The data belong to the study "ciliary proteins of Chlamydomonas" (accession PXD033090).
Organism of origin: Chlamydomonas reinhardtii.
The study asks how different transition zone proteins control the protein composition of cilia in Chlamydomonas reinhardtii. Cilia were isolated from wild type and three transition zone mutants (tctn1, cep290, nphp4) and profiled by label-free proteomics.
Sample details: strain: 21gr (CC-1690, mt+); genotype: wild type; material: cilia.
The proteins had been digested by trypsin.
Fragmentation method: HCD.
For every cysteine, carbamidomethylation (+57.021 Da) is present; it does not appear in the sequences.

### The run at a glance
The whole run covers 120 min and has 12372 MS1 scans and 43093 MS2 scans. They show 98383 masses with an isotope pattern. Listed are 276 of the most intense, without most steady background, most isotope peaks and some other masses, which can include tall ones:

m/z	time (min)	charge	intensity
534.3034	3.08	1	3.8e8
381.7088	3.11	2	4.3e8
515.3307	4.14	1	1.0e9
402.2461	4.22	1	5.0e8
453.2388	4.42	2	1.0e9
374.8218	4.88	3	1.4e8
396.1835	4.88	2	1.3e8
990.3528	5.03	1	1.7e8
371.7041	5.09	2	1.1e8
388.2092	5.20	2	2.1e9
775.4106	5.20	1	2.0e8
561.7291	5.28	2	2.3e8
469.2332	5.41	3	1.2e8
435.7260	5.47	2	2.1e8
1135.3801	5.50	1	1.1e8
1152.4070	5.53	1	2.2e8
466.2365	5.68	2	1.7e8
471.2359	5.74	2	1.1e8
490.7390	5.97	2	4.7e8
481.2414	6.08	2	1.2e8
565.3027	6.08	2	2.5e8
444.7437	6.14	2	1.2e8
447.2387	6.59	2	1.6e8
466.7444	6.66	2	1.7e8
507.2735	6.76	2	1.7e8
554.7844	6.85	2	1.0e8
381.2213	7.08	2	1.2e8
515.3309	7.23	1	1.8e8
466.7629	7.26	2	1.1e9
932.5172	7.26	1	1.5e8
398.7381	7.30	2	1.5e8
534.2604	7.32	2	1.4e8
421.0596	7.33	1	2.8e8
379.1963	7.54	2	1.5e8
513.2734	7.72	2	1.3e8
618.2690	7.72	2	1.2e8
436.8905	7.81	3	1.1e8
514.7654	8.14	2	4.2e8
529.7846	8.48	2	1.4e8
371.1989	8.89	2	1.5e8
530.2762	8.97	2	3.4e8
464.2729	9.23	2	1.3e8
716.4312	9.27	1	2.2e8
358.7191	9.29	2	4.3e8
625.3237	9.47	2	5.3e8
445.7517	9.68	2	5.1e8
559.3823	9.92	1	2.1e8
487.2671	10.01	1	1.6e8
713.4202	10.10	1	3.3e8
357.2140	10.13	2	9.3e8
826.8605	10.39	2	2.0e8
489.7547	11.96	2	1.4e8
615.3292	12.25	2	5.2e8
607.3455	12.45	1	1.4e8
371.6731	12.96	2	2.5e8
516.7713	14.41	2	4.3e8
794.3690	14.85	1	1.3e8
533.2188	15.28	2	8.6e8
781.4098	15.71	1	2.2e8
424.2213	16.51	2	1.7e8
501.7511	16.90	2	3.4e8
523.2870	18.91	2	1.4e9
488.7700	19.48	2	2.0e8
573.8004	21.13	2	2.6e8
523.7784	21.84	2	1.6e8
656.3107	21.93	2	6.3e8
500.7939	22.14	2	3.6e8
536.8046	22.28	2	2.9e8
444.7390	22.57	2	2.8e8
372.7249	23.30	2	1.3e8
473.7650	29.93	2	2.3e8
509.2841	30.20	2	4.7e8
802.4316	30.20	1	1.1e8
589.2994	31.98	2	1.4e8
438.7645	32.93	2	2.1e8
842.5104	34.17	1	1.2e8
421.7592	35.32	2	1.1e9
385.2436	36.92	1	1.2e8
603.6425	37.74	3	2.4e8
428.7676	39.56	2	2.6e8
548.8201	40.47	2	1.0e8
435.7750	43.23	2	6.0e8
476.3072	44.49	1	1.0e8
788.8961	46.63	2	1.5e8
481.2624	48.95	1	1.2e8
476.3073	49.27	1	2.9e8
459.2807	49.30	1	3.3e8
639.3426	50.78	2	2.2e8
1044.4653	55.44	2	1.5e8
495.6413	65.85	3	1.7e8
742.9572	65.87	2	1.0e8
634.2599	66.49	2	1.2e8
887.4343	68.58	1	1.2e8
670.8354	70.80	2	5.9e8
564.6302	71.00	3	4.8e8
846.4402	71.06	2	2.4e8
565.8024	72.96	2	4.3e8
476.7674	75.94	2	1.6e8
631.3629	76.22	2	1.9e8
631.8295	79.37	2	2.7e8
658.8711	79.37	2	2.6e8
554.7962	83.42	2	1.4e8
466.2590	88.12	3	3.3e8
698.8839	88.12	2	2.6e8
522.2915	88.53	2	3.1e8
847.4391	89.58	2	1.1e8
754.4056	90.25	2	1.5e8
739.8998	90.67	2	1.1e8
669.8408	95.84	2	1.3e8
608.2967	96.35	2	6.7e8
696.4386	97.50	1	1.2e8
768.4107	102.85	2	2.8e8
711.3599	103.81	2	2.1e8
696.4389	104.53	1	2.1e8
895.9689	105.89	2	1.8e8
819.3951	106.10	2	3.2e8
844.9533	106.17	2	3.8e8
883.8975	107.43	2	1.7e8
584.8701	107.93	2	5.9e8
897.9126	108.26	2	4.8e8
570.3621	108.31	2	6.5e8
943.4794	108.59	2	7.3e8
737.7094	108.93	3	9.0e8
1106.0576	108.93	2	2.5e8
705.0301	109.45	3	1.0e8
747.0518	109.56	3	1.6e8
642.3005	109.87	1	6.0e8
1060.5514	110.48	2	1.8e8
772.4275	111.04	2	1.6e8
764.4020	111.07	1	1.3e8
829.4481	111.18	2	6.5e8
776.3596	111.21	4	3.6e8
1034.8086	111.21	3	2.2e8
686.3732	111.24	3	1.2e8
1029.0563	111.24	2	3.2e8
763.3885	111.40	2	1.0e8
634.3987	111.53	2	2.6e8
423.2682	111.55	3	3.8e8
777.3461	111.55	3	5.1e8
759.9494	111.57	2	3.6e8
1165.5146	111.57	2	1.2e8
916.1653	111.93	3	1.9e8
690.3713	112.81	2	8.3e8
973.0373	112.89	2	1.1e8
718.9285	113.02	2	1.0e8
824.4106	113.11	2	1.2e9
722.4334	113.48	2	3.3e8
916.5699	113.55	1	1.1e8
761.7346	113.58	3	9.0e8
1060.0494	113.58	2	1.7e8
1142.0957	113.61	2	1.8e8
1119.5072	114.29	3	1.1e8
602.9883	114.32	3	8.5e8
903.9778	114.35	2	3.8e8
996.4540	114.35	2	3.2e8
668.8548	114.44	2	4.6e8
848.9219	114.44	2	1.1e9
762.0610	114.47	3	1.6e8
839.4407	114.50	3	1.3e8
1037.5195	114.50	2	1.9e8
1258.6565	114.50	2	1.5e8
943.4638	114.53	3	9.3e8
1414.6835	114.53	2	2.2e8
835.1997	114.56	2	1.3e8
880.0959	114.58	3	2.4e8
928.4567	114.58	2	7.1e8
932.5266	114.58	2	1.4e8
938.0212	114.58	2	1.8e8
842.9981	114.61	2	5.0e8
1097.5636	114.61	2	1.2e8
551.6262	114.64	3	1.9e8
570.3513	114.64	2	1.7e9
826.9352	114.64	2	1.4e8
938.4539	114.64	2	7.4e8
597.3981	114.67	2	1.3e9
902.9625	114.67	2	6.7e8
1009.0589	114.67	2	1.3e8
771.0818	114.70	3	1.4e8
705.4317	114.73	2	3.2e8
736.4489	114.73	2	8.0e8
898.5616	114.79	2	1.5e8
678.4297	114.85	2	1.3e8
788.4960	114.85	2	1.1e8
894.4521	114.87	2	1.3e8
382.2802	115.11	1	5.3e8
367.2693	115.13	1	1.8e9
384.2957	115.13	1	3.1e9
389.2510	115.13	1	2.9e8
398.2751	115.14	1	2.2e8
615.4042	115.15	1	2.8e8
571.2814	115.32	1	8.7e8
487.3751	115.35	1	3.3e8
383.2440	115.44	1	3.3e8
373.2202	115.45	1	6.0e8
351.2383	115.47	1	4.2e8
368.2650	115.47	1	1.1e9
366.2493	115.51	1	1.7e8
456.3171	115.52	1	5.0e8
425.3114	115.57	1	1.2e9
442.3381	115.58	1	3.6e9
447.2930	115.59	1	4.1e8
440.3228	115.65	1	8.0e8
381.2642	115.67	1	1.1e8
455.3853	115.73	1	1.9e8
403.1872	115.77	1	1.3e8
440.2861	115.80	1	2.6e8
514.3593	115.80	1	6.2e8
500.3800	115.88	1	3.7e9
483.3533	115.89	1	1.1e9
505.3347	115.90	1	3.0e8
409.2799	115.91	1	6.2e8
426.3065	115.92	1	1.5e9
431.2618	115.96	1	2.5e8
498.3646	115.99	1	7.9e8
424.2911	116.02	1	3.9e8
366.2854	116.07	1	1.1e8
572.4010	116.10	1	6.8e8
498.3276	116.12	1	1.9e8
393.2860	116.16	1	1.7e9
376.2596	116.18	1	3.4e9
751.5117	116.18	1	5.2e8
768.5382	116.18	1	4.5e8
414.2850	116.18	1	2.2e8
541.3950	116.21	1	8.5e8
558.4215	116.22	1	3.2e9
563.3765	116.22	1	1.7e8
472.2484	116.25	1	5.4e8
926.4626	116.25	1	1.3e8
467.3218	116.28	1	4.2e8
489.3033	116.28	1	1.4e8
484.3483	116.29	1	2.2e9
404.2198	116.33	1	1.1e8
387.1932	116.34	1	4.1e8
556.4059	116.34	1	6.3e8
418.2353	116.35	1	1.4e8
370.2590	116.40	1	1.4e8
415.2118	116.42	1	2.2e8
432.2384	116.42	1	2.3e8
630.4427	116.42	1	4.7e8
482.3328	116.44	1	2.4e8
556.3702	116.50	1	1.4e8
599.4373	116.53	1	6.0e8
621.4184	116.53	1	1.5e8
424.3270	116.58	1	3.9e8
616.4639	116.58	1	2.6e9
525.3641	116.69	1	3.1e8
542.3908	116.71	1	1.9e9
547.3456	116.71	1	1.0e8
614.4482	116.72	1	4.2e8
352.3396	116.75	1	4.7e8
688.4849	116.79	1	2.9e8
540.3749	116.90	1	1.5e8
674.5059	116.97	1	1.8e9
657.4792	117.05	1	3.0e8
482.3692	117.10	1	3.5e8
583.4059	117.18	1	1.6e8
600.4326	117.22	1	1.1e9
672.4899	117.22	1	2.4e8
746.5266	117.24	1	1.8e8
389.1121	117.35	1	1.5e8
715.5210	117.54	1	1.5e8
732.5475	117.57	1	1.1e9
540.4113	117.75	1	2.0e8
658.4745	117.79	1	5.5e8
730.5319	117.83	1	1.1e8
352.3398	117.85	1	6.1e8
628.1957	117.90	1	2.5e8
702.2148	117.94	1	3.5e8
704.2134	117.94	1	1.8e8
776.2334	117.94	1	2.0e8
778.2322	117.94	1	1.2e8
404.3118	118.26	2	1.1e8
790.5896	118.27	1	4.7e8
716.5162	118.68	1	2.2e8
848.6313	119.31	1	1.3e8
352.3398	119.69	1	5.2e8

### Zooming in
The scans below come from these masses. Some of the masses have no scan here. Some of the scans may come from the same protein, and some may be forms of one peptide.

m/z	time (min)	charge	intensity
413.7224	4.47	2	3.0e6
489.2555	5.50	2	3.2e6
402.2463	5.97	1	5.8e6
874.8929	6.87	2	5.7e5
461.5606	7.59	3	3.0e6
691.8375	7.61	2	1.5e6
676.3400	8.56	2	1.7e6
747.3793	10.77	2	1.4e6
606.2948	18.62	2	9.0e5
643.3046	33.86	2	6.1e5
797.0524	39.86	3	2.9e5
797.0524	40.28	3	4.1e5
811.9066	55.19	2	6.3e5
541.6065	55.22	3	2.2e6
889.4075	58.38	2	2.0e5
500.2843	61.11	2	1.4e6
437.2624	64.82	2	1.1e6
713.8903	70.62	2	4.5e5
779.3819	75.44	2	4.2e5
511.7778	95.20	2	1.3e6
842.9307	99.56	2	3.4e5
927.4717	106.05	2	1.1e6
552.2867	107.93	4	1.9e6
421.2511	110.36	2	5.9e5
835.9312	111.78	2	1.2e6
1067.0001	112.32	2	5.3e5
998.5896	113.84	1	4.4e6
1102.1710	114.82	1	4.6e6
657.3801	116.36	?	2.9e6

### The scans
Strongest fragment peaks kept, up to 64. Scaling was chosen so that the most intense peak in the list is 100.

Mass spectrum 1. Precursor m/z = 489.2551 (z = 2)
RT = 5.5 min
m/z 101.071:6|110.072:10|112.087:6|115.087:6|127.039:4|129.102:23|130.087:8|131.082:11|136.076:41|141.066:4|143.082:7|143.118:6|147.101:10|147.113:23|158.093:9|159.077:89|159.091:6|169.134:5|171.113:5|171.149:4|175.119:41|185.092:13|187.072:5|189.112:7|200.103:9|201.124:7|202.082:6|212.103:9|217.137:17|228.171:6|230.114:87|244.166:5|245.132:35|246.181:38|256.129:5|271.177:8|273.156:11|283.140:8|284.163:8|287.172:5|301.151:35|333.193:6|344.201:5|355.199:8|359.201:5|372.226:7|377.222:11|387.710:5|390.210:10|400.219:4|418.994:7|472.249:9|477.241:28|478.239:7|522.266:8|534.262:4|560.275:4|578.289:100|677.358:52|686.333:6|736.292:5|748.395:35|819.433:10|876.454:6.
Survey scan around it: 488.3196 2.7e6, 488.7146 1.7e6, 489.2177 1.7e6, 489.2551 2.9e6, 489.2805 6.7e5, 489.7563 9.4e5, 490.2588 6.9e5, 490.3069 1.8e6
What each peak is: {"175.119": "y_1 +R", "390.210": "y_4 +SAG", "477.241": "y_5 +S", "578.289": "y_6 +T", "677.358": "y_7 +V", "748.395": "y_8 +A", "819.433": "y_9 +A", "876.454": "y_10 +G", "159.077": "b_2 +TG", "230.114": "b_3 +A", "301.151": "b_4 +A", "400.219": "b_5 +V", "158.093": "y_1-NH3", "560.275": "y_6-H2O", "141.066": "b_2-H2O", "212.103": "b_3-H2O", "283.140": "b_4-H2O", "131.082": "a_2", "273.156": "a_4", "372.226": "a_5", "115.087": "internal-AA-CO", "143.082": "internal-AA", "143.118": "internal-AV-CO", "171.113": "internal-AV", "200.103": "internal-GAA", "201.124": "internal-VT", "112.087": "R-NH3 immonium"}
Call: TGAAVTSSAGR (99%)

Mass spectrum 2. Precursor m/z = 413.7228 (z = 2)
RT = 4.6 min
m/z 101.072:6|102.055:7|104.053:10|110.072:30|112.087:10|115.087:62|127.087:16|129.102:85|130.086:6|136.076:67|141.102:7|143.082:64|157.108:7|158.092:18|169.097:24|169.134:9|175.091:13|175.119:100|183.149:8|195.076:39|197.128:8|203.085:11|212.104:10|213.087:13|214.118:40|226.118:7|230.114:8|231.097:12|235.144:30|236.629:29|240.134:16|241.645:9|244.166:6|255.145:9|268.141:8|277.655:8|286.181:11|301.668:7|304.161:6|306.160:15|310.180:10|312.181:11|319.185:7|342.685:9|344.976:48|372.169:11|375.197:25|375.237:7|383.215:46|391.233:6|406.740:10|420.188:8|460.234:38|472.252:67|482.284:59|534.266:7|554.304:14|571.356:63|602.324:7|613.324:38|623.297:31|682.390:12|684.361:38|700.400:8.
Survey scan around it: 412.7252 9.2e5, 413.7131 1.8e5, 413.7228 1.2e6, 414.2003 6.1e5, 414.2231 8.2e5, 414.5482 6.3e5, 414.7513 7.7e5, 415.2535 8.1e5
What each peak is: {"175.119": "y_1 +R", "312.181": "y_2 +H", "383.215": "y_3 +A", "482.284": "y_4 +V", "241.645": "y_4++", "613.324": "y_5 +M", "684.361": "y_6 +A", "342.685": "y_6++", "143.082": "b_2 +AA", "214.118": "b_3 +A", "157.108": "y_1-H2O", "158.092": "y_1-NH3", "115.087": "a_2", "104.053": "M immonium", "110.072": "H immonium", "112.087": "R-NH3 immonium"}
Call: AAAMVAHR (99%)

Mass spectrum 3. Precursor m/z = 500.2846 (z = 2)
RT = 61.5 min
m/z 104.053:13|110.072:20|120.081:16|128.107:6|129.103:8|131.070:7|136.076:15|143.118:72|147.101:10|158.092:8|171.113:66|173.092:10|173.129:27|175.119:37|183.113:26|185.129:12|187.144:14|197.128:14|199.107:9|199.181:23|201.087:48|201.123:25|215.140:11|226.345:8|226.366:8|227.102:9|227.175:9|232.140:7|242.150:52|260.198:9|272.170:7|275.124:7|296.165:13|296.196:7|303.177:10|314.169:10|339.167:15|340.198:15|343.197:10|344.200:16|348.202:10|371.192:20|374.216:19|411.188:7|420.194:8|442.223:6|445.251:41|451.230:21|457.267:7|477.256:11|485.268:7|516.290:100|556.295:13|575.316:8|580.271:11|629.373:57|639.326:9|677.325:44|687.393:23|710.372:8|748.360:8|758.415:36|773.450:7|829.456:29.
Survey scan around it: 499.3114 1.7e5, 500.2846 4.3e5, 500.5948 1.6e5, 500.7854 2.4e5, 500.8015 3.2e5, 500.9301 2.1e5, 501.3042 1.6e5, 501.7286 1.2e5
What each peak is: {"175.119": "y_1 +R", "232.140": "y_2 +G", "303.177": "y_3 +A", "374.216": "y_4 +A", "445.251": "y_5 +A", "516.290": "y_6 +A", "629.373": "y_7 +I", "758.415": "y_8 +E", "829.456": "y_9 +A", "171.113": "b_2 +GL", "242.150": "b_3 +A", "371.192": "b_4 +E", "158.092": "y_1-NH3", "143.118": "a_2", "343.197": "a_4", "173.092": "internal-AE-CO", "185.129": "internal-LA", "201.087": "internal-AE", "314.169": "internal-LAE"}
Call: GLAEIAAAAGR (99%)

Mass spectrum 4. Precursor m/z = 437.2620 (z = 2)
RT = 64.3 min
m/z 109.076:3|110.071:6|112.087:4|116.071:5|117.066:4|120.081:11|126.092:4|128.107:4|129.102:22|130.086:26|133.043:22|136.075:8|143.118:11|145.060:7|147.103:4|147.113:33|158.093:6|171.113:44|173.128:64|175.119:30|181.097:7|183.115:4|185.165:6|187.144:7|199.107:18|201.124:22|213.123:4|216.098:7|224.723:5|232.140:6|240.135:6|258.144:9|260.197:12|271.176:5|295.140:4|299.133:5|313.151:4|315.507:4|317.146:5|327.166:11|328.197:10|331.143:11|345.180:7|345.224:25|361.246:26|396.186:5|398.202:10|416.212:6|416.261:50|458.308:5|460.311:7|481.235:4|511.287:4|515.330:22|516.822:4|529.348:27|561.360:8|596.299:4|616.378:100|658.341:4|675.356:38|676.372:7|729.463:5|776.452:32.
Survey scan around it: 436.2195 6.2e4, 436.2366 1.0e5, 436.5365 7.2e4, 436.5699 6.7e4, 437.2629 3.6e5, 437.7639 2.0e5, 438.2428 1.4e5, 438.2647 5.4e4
What each peak is: {"175.119": "y_1 +R", "345.224": "y_3 +GL", "416.261": "y_4 +A", "529.348": "y_5 +I", "616.378": "y_6 +S", "729.463": "y_7 +I", "145.060": "b_2 +SG", "258.144": "b_3 +I", "345.180": "b_4 +S", "158.093": "y_1-NH3", "271.176": "y_2-NH3", "328.197": "y_3-NH3", "240.135": "b_3-H2O", "327.166": "b_4-H2O", "511.287": "b_6-H2O", "117.066": "a_2", "112.087": "R-NH3 immonium"}
Call: SGISIAGLR (99%)

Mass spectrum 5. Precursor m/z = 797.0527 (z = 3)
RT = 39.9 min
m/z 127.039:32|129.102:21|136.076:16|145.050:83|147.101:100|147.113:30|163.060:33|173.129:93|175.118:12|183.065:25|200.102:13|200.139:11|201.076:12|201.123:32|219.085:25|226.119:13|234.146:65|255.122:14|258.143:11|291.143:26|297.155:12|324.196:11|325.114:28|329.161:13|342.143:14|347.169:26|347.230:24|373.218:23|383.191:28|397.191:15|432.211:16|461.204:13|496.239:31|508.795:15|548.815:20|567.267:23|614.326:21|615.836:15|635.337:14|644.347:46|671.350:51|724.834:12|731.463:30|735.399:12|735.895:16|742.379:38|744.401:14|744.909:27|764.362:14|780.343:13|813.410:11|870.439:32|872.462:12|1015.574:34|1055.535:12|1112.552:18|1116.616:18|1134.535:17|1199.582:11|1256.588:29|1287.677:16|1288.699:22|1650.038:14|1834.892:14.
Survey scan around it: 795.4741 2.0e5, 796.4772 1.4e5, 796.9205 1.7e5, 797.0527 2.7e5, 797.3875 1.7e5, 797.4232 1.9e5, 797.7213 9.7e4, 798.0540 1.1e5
What each peak is: {"175.118": "y_1 +R", "373.218": "y_3 +PT", "614.326": "y_6 +PGS", "671.350": "y_7 +G", "742.379": "y_8 +A", "813.410": "y_9 +A", "870.439": "y_10 +G", "1055.535": "y_13 +GGA", "1112.552": "y_14 +G", "1199.582": "y_15 +S", "1256.588": "y_16 +G", "496.239": "b_5", "567.267": "b_6 +A", "432.211": "b_10++", "724.834": "b_19++", "200.102": "internal-GAA", "226.119": "internal-PGA", "297.155": "internal-APGA"}
Call: FHGPGAPGAAAGAAGSGGGAGAAGPGSPTR (99%)

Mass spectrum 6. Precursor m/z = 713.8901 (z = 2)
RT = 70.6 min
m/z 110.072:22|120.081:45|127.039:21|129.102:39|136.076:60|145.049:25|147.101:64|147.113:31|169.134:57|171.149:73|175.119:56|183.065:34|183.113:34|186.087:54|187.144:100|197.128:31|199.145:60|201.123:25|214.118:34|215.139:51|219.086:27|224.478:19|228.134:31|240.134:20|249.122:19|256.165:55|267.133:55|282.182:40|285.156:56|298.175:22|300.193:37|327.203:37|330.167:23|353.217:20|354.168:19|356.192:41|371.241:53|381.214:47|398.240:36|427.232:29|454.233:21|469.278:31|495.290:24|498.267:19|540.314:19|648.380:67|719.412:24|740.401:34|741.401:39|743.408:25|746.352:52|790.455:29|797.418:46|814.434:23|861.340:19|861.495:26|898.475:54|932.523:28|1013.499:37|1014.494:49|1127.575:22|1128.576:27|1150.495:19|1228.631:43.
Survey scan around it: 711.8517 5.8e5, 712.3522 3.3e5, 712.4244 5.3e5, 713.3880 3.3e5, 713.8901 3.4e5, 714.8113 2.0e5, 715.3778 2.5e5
What each peak is: {"175.119": "y_1 +R", "740.401": "y_7", "797.418": "y_8 +G", "898.475": "y_9 +T", "1013.499": "y_10 +D", "199.145": "b_2 +VV", "300.193": "b_3 +T", "282.182": "b_3-H2O", "171.149": "a_2", "741.401": "y_7 M+1", "1014.494": "y_10 M+1"}
Call: VVTLDTGPGPNSLR at M+1 (99%)

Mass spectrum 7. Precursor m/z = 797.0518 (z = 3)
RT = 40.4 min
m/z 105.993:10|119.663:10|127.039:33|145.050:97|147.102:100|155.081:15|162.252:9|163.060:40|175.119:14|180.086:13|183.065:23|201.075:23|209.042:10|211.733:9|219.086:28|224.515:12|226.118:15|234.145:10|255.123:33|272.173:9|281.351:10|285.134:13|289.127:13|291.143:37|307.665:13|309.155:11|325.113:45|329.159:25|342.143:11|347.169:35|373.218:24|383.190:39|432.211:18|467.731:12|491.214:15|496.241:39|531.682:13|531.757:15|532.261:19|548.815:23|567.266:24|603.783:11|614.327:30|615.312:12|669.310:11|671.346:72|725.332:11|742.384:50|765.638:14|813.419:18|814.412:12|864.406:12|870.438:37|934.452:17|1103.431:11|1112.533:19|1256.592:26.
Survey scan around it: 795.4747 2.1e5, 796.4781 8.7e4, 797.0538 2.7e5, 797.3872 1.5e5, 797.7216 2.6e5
The same precursor as scan 5. Shared peaks include scan 5's y_3, y_6, y_7, y_8, y_9, y_10, y_14 and y_16.
What each peak is: {"175.119": "y_1 +R", "373.218": "y_3 +PT", "614.327": "y_6 +PGS", "307.665": "y_6++", "671.346": "y_7 +G", "742.384": "y_8 +A", "813.419": "y_9 +A", "870.438": "y_10 +G", "1112.533": "y_14", "1256.592": "y_16 +GS", "285.134": "b_2 +FH", "567.266": "b_6", "432.211": "b_10++", "934.452": "b_11 +A", "467.731": "b_11++", "496.241": "b_12++ +G", "531.757": "b_13++ +A", "226.118": "internal-PGA", "532.261": "b_13++ M+1"}
Call: FHGPGAPGAAAGAAGSGGGAGAAGPGSPTR (99%)

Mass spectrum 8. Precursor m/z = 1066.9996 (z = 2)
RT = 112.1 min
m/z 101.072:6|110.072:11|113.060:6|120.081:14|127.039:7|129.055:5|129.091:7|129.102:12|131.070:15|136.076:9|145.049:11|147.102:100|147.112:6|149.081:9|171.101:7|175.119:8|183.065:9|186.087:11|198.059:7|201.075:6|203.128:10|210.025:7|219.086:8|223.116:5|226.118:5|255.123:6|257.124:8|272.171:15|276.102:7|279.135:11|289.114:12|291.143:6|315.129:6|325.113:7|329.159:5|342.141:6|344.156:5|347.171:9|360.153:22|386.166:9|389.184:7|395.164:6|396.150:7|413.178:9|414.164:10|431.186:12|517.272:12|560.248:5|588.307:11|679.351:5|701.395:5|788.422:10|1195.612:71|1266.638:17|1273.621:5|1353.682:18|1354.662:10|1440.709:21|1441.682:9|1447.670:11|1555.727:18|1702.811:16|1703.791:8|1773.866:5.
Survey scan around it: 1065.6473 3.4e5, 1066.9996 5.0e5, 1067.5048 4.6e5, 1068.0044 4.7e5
What each peak is: no ion series assigned
Call: unknown

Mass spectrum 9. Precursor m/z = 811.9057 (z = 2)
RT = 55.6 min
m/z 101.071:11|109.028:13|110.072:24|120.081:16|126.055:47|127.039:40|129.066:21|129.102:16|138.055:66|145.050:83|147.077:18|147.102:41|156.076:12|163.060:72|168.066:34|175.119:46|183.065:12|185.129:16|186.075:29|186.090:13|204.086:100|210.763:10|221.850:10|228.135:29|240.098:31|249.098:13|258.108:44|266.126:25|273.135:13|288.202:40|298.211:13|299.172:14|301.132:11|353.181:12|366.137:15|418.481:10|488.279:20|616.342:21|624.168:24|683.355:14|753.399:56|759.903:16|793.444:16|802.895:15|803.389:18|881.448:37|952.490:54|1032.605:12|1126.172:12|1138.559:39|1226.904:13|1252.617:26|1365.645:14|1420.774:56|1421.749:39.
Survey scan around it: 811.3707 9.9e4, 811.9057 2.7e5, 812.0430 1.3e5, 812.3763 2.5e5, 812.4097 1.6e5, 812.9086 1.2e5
What each peak is: {"175.119": "y_1 +R", "288.202": "y_2 +L", "488.279": "y_4 +AE", "616.342": "y_5 +Q", "753.399": "y_6 +H", "881.448": "y_7 +Q", "952.490": "y_8 +A", "1138.559": "y_9 +W", "1252.617": "y_10 +N", "683.355": "y_11++ +L", "258.108": "b_2 +EQ", "240.098": "b_2-H2O", "353.181": "b_3-H2O", "802.895": "prec-H2O++", "803.389": "prec-NH3++", "101.071": "Q immonium", "110.072": "H immonium"}
Call: EQLNWAQHQAELR (99%)

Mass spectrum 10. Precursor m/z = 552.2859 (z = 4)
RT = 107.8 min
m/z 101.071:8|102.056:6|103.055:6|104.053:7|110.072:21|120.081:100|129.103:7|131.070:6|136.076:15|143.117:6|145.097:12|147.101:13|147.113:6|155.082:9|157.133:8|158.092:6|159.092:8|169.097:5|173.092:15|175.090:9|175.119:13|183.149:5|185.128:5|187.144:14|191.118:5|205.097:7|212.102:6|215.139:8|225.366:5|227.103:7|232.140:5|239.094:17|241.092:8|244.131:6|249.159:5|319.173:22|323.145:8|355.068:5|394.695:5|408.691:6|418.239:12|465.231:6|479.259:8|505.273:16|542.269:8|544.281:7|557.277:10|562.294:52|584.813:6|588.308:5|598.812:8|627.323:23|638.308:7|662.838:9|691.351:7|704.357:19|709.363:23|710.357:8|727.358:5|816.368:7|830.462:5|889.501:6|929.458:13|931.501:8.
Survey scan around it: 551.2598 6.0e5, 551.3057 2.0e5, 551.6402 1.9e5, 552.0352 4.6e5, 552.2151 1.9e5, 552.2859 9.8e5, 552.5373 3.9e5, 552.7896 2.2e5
What each peak is: {"175.119": "y_1 +R", "232.140": "y_2 +G", "319.173": "y_3 +S", "418.239": "y_4 +V", "505.273": "y_5 +S", "562.294": "y_6 +G", "709.363": "y_7 +F", "323.145": "b_3 +GQH", "816.368": "b_8", "408.691": "b_8++", "929.458": "b_9 +L", "465.231": "b_9++", "542.269": "b_11++ +PG", "598.812": "b_12++ +L", "627.323": "b_13++ +G", "662.838": "b_14++ +A", "544.281": "y_6-H2O", "691.351": "y_7-H2O", "704.357": "b_15-H2O++", "158.092": "a_2", "145.097": "internal-AT-CO", "155.082": "internal-PG", "173.092": "internal-AT", "205.097": "internal-FG", "244.131": "internal-ATA", "479.259": "internal-LDHL", "101.071": "Q immonium", "110.072": "H immonium", "120.081": "F immonium"}
Call: GQHAGLDHLPGLGATAFGSVSGR at M+1 (99%)

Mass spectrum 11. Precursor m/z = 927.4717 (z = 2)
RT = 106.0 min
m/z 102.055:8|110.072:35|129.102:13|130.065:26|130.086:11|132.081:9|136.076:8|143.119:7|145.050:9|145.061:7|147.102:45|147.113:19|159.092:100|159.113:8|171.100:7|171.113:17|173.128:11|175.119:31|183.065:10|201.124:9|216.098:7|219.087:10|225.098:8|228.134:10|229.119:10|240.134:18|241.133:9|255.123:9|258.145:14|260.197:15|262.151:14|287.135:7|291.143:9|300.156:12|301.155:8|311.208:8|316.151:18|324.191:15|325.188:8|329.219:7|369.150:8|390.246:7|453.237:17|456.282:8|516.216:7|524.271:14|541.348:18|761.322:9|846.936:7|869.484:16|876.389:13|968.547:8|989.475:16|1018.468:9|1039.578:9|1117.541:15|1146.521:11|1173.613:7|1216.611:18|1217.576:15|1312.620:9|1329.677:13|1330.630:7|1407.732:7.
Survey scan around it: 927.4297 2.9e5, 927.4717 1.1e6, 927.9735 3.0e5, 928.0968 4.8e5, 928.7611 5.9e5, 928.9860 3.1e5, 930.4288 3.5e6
What each peak is: {"147.113": "y_1 +K", "761.322": "y_7", "1018.468": "y_9 +TR", "1146.521": "y_10 +Q", "1217.576": "y_11 +A", "324.191": "b_3 +[Gln->pyro-Glu]-QLV", "453.237": "b_4 +E", "524.271": "b_5 +A", "129.102": "y_1-H2O", "130.086": "y_1-NH3", "1173.613": "b_11-NH3", "102.055": "E immonium"}
Call: [Gln->pyro-Glu]-QLVEALAQTRPGEDESK (90%)

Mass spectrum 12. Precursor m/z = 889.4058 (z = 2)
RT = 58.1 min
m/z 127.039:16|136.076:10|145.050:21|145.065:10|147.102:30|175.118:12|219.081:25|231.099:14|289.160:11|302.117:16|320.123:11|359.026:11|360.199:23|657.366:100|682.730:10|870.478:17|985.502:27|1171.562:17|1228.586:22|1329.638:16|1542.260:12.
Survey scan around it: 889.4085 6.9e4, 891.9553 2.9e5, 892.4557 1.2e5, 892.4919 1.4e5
What each peak is: {"175.118": "y_1 +R", "289.160": "y_3 +GG", "360.199": "y_4 +A", "657.366": "y_7 +PSI", "870.478": "y_10 +GGV", "985.502": "y_11 +D", "1171.562": "y_13 +GE", "1228.586": "y_14 +G", "1329.638": "y_15 +T", "219.081": "b_2 +SM", "320.123": "b_3 +T", "302.117": "b_3-H2O", "231.099": "internal-TE"}
Call: SMTETGGEDGGVPSIAGGR (99%)

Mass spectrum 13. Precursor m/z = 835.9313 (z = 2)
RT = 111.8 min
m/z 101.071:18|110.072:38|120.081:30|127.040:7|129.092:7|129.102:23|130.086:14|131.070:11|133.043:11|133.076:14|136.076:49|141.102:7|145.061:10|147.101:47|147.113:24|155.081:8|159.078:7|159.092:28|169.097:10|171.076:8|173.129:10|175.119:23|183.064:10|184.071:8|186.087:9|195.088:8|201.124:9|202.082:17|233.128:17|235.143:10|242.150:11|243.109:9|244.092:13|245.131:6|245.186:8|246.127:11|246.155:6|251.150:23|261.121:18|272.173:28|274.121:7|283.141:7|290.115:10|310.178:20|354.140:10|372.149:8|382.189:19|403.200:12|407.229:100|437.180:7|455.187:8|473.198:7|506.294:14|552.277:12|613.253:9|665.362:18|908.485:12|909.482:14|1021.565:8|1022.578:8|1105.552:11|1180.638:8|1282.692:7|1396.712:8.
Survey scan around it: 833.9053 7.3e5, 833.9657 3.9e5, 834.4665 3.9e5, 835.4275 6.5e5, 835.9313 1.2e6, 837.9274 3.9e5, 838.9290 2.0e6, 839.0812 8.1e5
What each peak is: {"147.113": "y_1 +K", "310.178": "y_2 +Y", "407.229": "y_3 +P", "506.294": "y_4 +V", "908.485": "y_8", "1021.565": "y_9 +I", "145.061": "b_2 +SG", "202.082": "b_3 +G", "129.102": "y_1-H2O", "130.086": "y_1-NH3", "184.071": "b_3-H2O", "372.149": "b_5-H2O", "473.198": "b_6-H2O", "290.115": "internal-SAM", "403.200": "internal-ISAM", "136.076": "Y immonium", "909.482": "y_8 M+1", "1022.578": "y_9 M+1"}
Call: SGGSTTSAISAMLVPYK at M+1 (99%)

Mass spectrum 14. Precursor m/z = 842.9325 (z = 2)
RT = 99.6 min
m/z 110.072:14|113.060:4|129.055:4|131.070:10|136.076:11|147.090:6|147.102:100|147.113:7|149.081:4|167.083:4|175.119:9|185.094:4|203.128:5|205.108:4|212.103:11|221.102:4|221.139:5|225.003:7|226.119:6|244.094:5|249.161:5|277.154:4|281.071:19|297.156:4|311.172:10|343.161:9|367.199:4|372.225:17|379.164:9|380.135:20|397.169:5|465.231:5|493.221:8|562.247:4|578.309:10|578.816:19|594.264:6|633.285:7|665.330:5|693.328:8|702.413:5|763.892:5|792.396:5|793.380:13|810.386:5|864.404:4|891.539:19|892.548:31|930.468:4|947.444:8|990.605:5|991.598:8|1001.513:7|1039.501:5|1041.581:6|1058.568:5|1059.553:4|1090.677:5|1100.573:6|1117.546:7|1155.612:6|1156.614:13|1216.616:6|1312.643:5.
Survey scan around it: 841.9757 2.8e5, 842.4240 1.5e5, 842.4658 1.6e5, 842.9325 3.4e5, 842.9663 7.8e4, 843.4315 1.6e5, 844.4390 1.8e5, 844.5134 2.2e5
What each peak is: {"175.119": "y_1 +R", "810.386": "y_7", "947.444": "y_8 +H", "1117.546": "y_10 +AV", "1216.616": "y_11 +V", "763.892": "y_14++ +PNV", "110.072": "H immonium"}
Call: GTPNVVAVHAWSGSFR (90%)

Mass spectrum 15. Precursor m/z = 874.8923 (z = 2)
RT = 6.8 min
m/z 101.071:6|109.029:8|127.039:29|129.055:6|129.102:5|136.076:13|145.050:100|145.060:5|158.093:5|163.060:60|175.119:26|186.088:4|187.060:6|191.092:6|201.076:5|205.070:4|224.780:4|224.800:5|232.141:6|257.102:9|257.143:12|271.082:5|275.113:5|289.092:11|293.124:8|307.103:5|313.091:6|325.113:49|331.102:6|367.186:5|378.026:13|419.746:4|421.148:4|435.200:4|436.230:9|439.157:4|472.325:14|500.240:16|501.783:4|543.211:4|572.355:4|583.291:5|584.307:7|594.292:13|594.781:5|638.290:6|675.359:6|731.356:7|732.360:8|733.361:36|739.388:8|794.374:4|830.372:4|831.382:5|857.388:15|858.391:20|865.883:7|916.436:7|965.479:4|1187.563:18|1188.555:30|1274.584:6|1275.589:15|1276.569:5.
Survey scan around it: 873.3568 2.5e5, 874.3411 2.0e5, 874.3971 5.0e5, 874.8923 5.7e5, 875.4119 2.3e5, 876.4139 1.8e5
What each peak is: no ion series assigned
Call: no reliable match

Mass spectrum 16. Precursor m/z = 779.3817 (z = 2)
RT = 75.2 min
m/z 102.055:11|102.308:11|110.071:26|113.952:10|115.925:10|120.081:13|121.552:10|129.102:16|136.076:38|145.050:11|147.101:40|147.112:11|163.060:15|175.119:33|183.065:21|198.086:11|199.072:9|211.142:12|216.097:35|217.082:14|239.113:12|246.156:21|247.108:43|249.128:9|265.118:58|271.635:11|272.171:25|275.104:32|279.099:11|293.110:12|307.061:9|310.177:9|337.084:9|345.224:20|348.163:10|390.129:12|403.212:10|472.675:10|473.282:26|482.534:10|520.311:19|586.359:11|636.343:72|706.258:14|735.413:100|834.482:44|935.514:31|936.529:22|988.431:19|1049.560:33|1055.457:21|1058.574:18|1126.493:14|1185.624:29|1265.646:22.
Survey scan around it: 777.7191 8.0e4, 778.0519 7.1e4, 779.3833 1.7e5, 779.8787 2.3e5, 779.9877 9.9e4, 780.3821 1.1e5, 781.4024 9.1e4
What each peak is: {"175.119": "y_1 +R", "246.156": "y_2 +A", "345.224": "y_3 +V", "473.282": "y_4 +Q", "636.343": "y_5 +Y", "735.413": "y_6 +V", "834.482": "y_7 +V", "1265.646": "y_11", "293.110": "b_2 +EY", "275.104": "b_2-H2O", "390.129": "b_3-H2O", "102.055": "a_1", "265.118": "a_2", "198.086": "internal-TN-H2O", "199.072": "internal-DT-H2O", "216.097": "internal-TN", "217.082": "internal-DT", "279.099": "internal-YD", "136.076": "Y immonium"}
Call: EYDTNTVVYQVAR (99%)

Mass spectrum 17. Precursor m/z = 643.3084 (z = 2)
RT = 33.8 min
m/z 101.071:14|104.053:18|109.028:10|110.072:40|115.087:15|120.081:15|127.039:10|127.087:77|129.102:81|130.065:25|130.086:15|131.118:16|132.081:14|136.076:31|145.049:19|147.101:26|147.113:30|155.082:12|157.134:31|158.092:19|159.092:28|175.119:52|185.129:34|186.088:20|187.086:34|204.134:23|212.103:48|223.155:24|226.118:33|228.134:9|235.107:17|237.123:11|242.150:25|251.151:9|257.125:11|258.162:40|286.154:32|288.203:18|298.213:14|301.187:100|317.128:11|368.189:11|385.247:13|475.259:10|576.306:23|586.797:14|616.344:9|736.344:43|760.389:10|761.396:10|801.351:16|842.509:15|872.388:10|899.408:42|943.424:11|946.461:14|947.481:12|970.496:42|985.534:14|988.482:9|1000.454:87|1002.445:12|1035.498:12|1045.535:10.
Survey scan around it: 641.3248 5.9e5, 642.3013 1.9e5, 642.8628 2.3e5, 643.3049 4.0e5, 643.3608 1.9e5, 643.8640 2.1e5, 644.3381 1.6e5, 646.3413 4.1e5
What each peak is: {"175.119": "y_1 +R", "475.259": "y_4 +AQT", "576.306": "y_5 +T", "736.344": "y_6 +C", "899.408": "y_7 +Y", "1000.454": "y_8 +T", "286.154": "b_2 +VW", "158.092": "y_1-NH3", "258.162": "a_2", "101.071": "Q immonium", "136.076": "Y immonium", "159.092": "W immonium"}
Call: VWTYCTAQTR (90%)

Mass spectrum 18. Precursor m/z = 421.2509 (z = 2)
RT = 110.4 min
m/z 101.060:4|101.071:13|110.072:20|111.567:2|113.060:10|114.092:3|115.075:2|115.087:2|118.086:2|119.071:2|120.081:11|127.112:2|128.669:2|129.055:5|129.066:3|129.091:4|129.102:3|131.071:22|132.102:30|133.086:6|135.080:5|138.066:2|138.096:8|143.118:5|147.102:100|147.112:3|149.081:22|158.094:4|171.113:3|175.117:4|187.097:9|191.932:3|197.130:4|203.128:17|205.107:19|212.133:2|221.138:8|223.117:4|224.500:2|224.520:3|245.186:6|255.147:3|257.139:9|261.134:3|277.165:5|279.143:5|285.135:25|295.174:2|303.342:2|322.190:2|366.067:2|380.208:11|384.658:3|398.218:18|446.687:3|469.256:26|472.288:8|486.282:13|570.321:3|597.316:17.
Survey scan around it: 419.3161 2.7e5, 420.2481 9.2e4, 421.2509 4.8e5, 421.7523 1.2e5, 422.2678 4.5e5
What each peak is: {"132.102": "y_1 +L", "245.186": "y_2 +L", "285.135": "b_2 +HF", "398.218": "b_3 +L", "469.256": "b_4 +A", "597.316": "b_5 +Q", "114.092": "y_1-H2O", "380.208": "b_3-H2O", "257.139": "a_2", "101.071": "Q immonium", "110.072": "H immonium", "120.081": "F immonium"}
Call: HFLAQLL (95%)

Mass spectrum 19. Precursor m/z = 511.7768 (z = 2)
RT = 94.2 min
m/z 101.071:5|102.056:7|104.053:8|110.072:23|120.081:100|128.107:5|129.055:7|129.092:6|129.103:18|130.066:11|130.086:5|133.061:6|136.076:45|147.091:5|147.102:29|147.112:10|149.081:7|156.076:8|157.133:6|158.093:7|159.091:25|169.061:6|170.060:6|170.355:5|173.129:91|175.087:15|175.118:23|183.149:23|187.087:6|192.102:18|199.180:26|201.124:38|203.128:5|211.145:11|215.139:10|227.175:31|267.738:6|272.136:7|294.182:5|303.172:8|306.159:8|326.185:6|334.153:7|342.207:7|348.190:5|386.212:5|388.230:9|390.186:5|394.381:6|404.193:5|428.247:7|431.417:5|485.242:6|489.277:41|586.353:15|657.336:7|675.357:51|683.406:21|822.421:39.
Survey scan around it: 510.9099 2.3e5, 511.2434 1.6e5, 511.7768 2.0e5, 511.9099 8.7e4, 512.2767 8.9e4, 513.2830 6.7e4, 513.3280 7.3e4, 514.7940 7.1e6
What each peak is: {"175.118": "y_1 +R", "388.230": "y_3 +VN", "489.277": "y_4 +T", "675.357": "y_5 +W", "822.421": "y_6 +F", "201.124": "b_2 +SL", "348.190": "b_3 +F", "158.093": "y_1-NH3", "272.136": "y_2-NH3", "657.336": "y_5-H2O", "173.129": "a_2", "306.159": "internal-FW-CO", "334.153": "internal-FW", "120.081": "F immonium", "159.091": "W immonium"}
Call: SLFWTVNR (85%)

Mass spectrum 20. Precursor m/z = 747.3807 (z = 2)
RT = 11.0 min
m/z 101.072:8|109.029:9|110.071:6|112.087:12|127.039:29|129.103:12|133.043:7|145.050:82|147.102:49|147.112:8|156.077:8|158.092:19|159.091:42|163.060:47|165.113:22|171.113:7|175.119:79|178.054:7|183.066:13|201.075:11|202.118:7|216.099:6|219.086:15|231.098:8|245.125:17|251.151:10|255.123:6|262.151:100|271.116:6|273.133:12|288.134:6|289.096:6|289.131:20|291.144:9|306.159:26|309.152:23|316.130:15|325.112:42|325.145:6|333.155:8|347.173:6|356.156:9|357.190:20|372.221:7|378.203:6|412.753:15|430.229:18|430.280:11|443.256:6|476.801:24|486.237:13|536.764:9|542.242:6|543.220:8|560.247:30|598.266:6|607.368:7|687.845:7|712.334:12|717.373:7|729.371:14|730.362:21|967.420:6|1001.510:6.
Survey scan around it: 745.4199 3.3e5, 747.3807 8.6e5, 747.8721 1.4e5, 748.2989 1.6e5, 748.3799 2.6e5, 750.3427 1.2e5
What each peak is: no ion series assigned
Call: no confident match

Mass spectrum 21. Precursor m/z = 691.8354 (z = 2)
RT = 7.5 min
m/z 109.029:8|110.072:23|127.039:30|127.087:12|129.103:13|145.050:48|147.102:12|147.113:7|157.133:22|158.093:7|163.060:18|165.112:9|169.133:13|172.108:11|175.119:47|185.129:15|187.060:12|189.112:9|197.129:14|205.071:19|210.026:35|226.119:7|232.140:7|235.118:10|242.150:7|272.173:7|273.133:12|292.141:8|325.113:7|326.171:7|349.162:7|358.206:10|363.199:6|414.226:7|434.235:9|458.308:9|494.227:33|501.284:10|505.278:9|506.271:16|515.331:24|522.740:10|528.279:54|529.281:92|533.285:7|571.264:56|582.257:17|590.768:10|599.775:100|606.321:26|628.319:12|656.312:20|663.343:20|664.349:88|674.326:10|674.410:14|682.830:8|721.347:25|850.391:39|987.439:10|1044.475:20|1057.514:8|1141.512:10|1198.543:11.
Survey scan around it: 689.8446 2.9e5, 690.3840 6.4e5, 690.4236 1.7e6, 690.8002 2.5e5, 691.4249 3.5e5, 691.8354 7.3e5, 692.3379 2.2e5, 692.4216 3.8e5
What each peak is: {"175.119": "y_1 +R", "363.199": "y_3 +ST", "434.235": "y_4 +A", "505.278": "y_5 +A", "606.321": "y_6 +T", "721.347": "y_7 +D", "850.391": "y_8 +E", "987.439": "y_9 +H", "494.227": "y_9++", "1044.475": "y_10 +G", "522.740": "y_10++", "1141.512": "y_11 +P", "571.264": "y_11++", "1198.543": "y_12 +G", "599.775": "y_12++", "656.312": "y_13++ +L", "185.129": "b_2 +AL", "242.150": "b_3 +G", "533.285": "b_6 +PGH", "158.093": "y_1-NH3", "590.768": "y_12-H2O++", "157.133": "a_2", "682.830": "prec-H2O++", "292.141": "internal-PGH", "349.162": "internal-GPGH", "110.072": "H immonium"}
Call: ALGPGHEDTAASTR (99%)

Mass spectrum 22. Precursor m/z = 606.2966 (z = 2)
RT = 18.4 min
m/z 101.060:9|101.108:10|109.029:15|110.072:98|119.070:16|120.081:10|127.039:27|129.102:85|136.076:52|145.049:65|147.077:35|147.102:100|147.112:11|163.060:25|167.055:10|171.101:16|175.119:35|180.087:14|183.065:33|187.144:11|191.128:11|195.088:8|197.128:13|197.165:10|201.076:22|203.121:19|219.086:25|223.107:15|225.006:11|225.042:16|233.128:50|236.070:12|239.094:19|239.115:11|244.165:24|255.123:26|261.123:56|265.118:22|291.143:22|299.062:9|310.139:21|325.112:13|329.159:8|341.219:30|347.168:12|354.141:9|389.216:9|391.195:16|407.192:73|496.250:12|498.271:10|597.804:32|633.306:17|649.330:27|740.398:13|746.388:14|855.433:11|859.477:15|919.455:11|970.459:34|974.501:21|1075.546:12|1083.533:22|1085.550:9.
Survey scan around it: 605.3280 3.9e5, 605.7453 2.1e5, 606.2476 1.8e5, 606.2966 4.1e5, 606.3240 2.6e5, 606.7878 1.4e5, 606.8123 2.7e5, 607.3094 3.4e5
What each peak is: no ion series assigned
Call: unknown
Some peaks fit a peptide that may have been co-isolated: HTDLLHSYAR, 2+, precursor 606.81. Ions: y_1 175.119, b_2 239.115, b_3 354.141, y_4 496.250, y_5 633.306, y_7 859.477, y_8 974.501

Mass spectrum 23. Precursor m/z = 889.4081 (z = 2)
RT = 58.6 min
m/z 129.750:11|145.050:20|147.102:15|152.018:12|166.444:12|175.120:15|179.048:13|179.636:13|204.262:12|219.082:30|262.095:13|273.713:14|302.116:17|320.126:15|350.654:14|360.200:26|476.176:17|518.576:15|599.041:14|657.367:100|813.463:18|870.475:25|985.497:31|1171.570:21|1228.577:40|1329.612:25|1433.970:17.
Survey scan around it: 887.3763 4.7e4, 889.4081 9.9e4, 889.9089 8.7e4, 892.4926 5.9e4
Same precursor as scan 12. Recurring here: scan 12's b_3, y_1, y_4, y_7, y_10, y_11, y_13 and y_14.
What each peak is: {"175.120": "y_1 +R", "360.200": "y_4 +AGG", "657.367": "y_7 +PSI", "813.463": "y_9 +GV", "870.475": "y_10 +G", "985.497": "y_11 +D", "1171.570": "y_13 +GE", "1228.577": "y_14 +G", "219.082": "b_2 +SM", "320.126": "b_3 +T", "302.116": "b_3-H2O"}
Call: SMTETGGEDGGVPSIAGGR (99%)

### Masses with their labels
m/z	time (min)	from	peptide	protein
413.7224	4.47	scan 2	AAAMVAHR	Uncharacterized protein (A0A2K3DW27)
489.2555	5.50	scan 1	TGAAVTSSAGR	Uncharacterized protein (A0A2K3DW27)
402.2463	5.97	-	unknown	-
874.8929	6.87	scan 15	unknown	-
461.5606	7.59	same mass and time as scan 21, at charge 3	ALGPGHEDTAASTR	Uncharacterized protein (A0A2K3DW27)
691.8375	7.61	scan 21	ALGPGHEDTAASTR	Uncharacterized protein (A0A2K3DW27)
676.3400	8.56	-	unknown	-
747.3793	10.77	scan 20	unknown	-
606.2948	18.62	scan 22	unknown	-
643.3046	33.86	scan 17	VWTYCTAQTR	Flagellar associated protein (A0A2K3CS70)
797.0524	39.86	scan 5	FHGPGAPGAAAGAAGSGGGAGAAGPGSPTR	Uncharacterized protein (A0A2K3DW27)
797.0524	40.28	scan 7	FHGPGAPGAAAGAAGSGGGAGAAGPGSPTR	Uncharacterized protein (A0A2K3DW27)
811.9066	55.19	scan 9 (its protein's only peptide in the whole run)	EQLNWAQHQAELR	Uncharacterized protein (A0A2K3DDF5) (rests on one peptide)
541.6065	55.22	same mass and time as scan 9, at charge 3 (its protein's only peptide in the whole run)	EQLNWAQHQAELR	Uncharacterized protein (A0A2K3DDF5) (rests on one peptide)
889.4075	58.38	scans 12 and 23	SMTETGGEDGGVPSIAGGR	Uncharacterized protein (A0A2K3DW27)
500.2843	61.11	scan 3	GLAEIAAAAGR	Uncharacterized protein (A0A2K3DW27)
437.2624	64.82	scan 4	SGISIAGLR	Uncharacterized protein (A0A2K3DW27)
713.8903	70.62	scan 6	VVTLDTGPGPNSLR at M+1	Flagellar associated protein (A0A2K3CS70)
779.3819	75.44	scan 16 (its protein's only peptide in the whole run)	EYDTNTVVYQVAR	GMP phosphodiesterase delta subunit domain-containing protein (A8JFW5) (rests on one peptide)
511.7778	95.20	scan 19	SLFWTVNR	Flagellar associated protein (A0A2K3CS70)
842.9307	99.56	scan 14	GTPNVVAVHAWSGSFR	Uncharacterized protein (A0A2K3DW27)
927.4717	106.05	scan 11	[Gln->pyro-Glu]-QLVEALAQTRPGEDESK	Uncharacterized protein (A0A2K3DW27)
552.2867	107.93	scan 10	GQHAGLDHLPGLGATAFGSVSGR at M+1	Uncharacterized protein (A0A2K3DW27)
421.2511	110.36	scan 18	HFLAQLL	Uncharacterized protein (A0A2K3DW27)
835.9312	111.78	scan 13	SGGSTTSAISAMLVPYK at M+1	Uncharacterized protein (A0A2K3DW27)
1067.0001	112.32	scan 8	unknown	-
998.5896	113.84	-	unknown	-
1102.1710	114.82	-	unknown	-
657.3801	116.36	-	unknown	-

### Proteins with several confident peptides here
- Scans 1, 2, 3, 4, 5, 7, 10, 11, 12, 13, 14, 18, 21 and 23: 12 peptides of Uncharacterized protein (CHLRE_03g156700v5, A0A2K3DW27). These scans cover residues 7-15, 59-91, 555-561, 909-922, 1029-1047, 1201-1217, 1342-1371, 1403-1413, 1580-1602 and 1622-1640 of its 1755 residues.
- Scans 6, 17 and 19: 3 peptides of Flagellar associated protein (CHLRE_16g696050v5, A0A2K3CS70). These scans cover residues 281-294, 1402-1409 and 1613-1622 of its 1690 residues.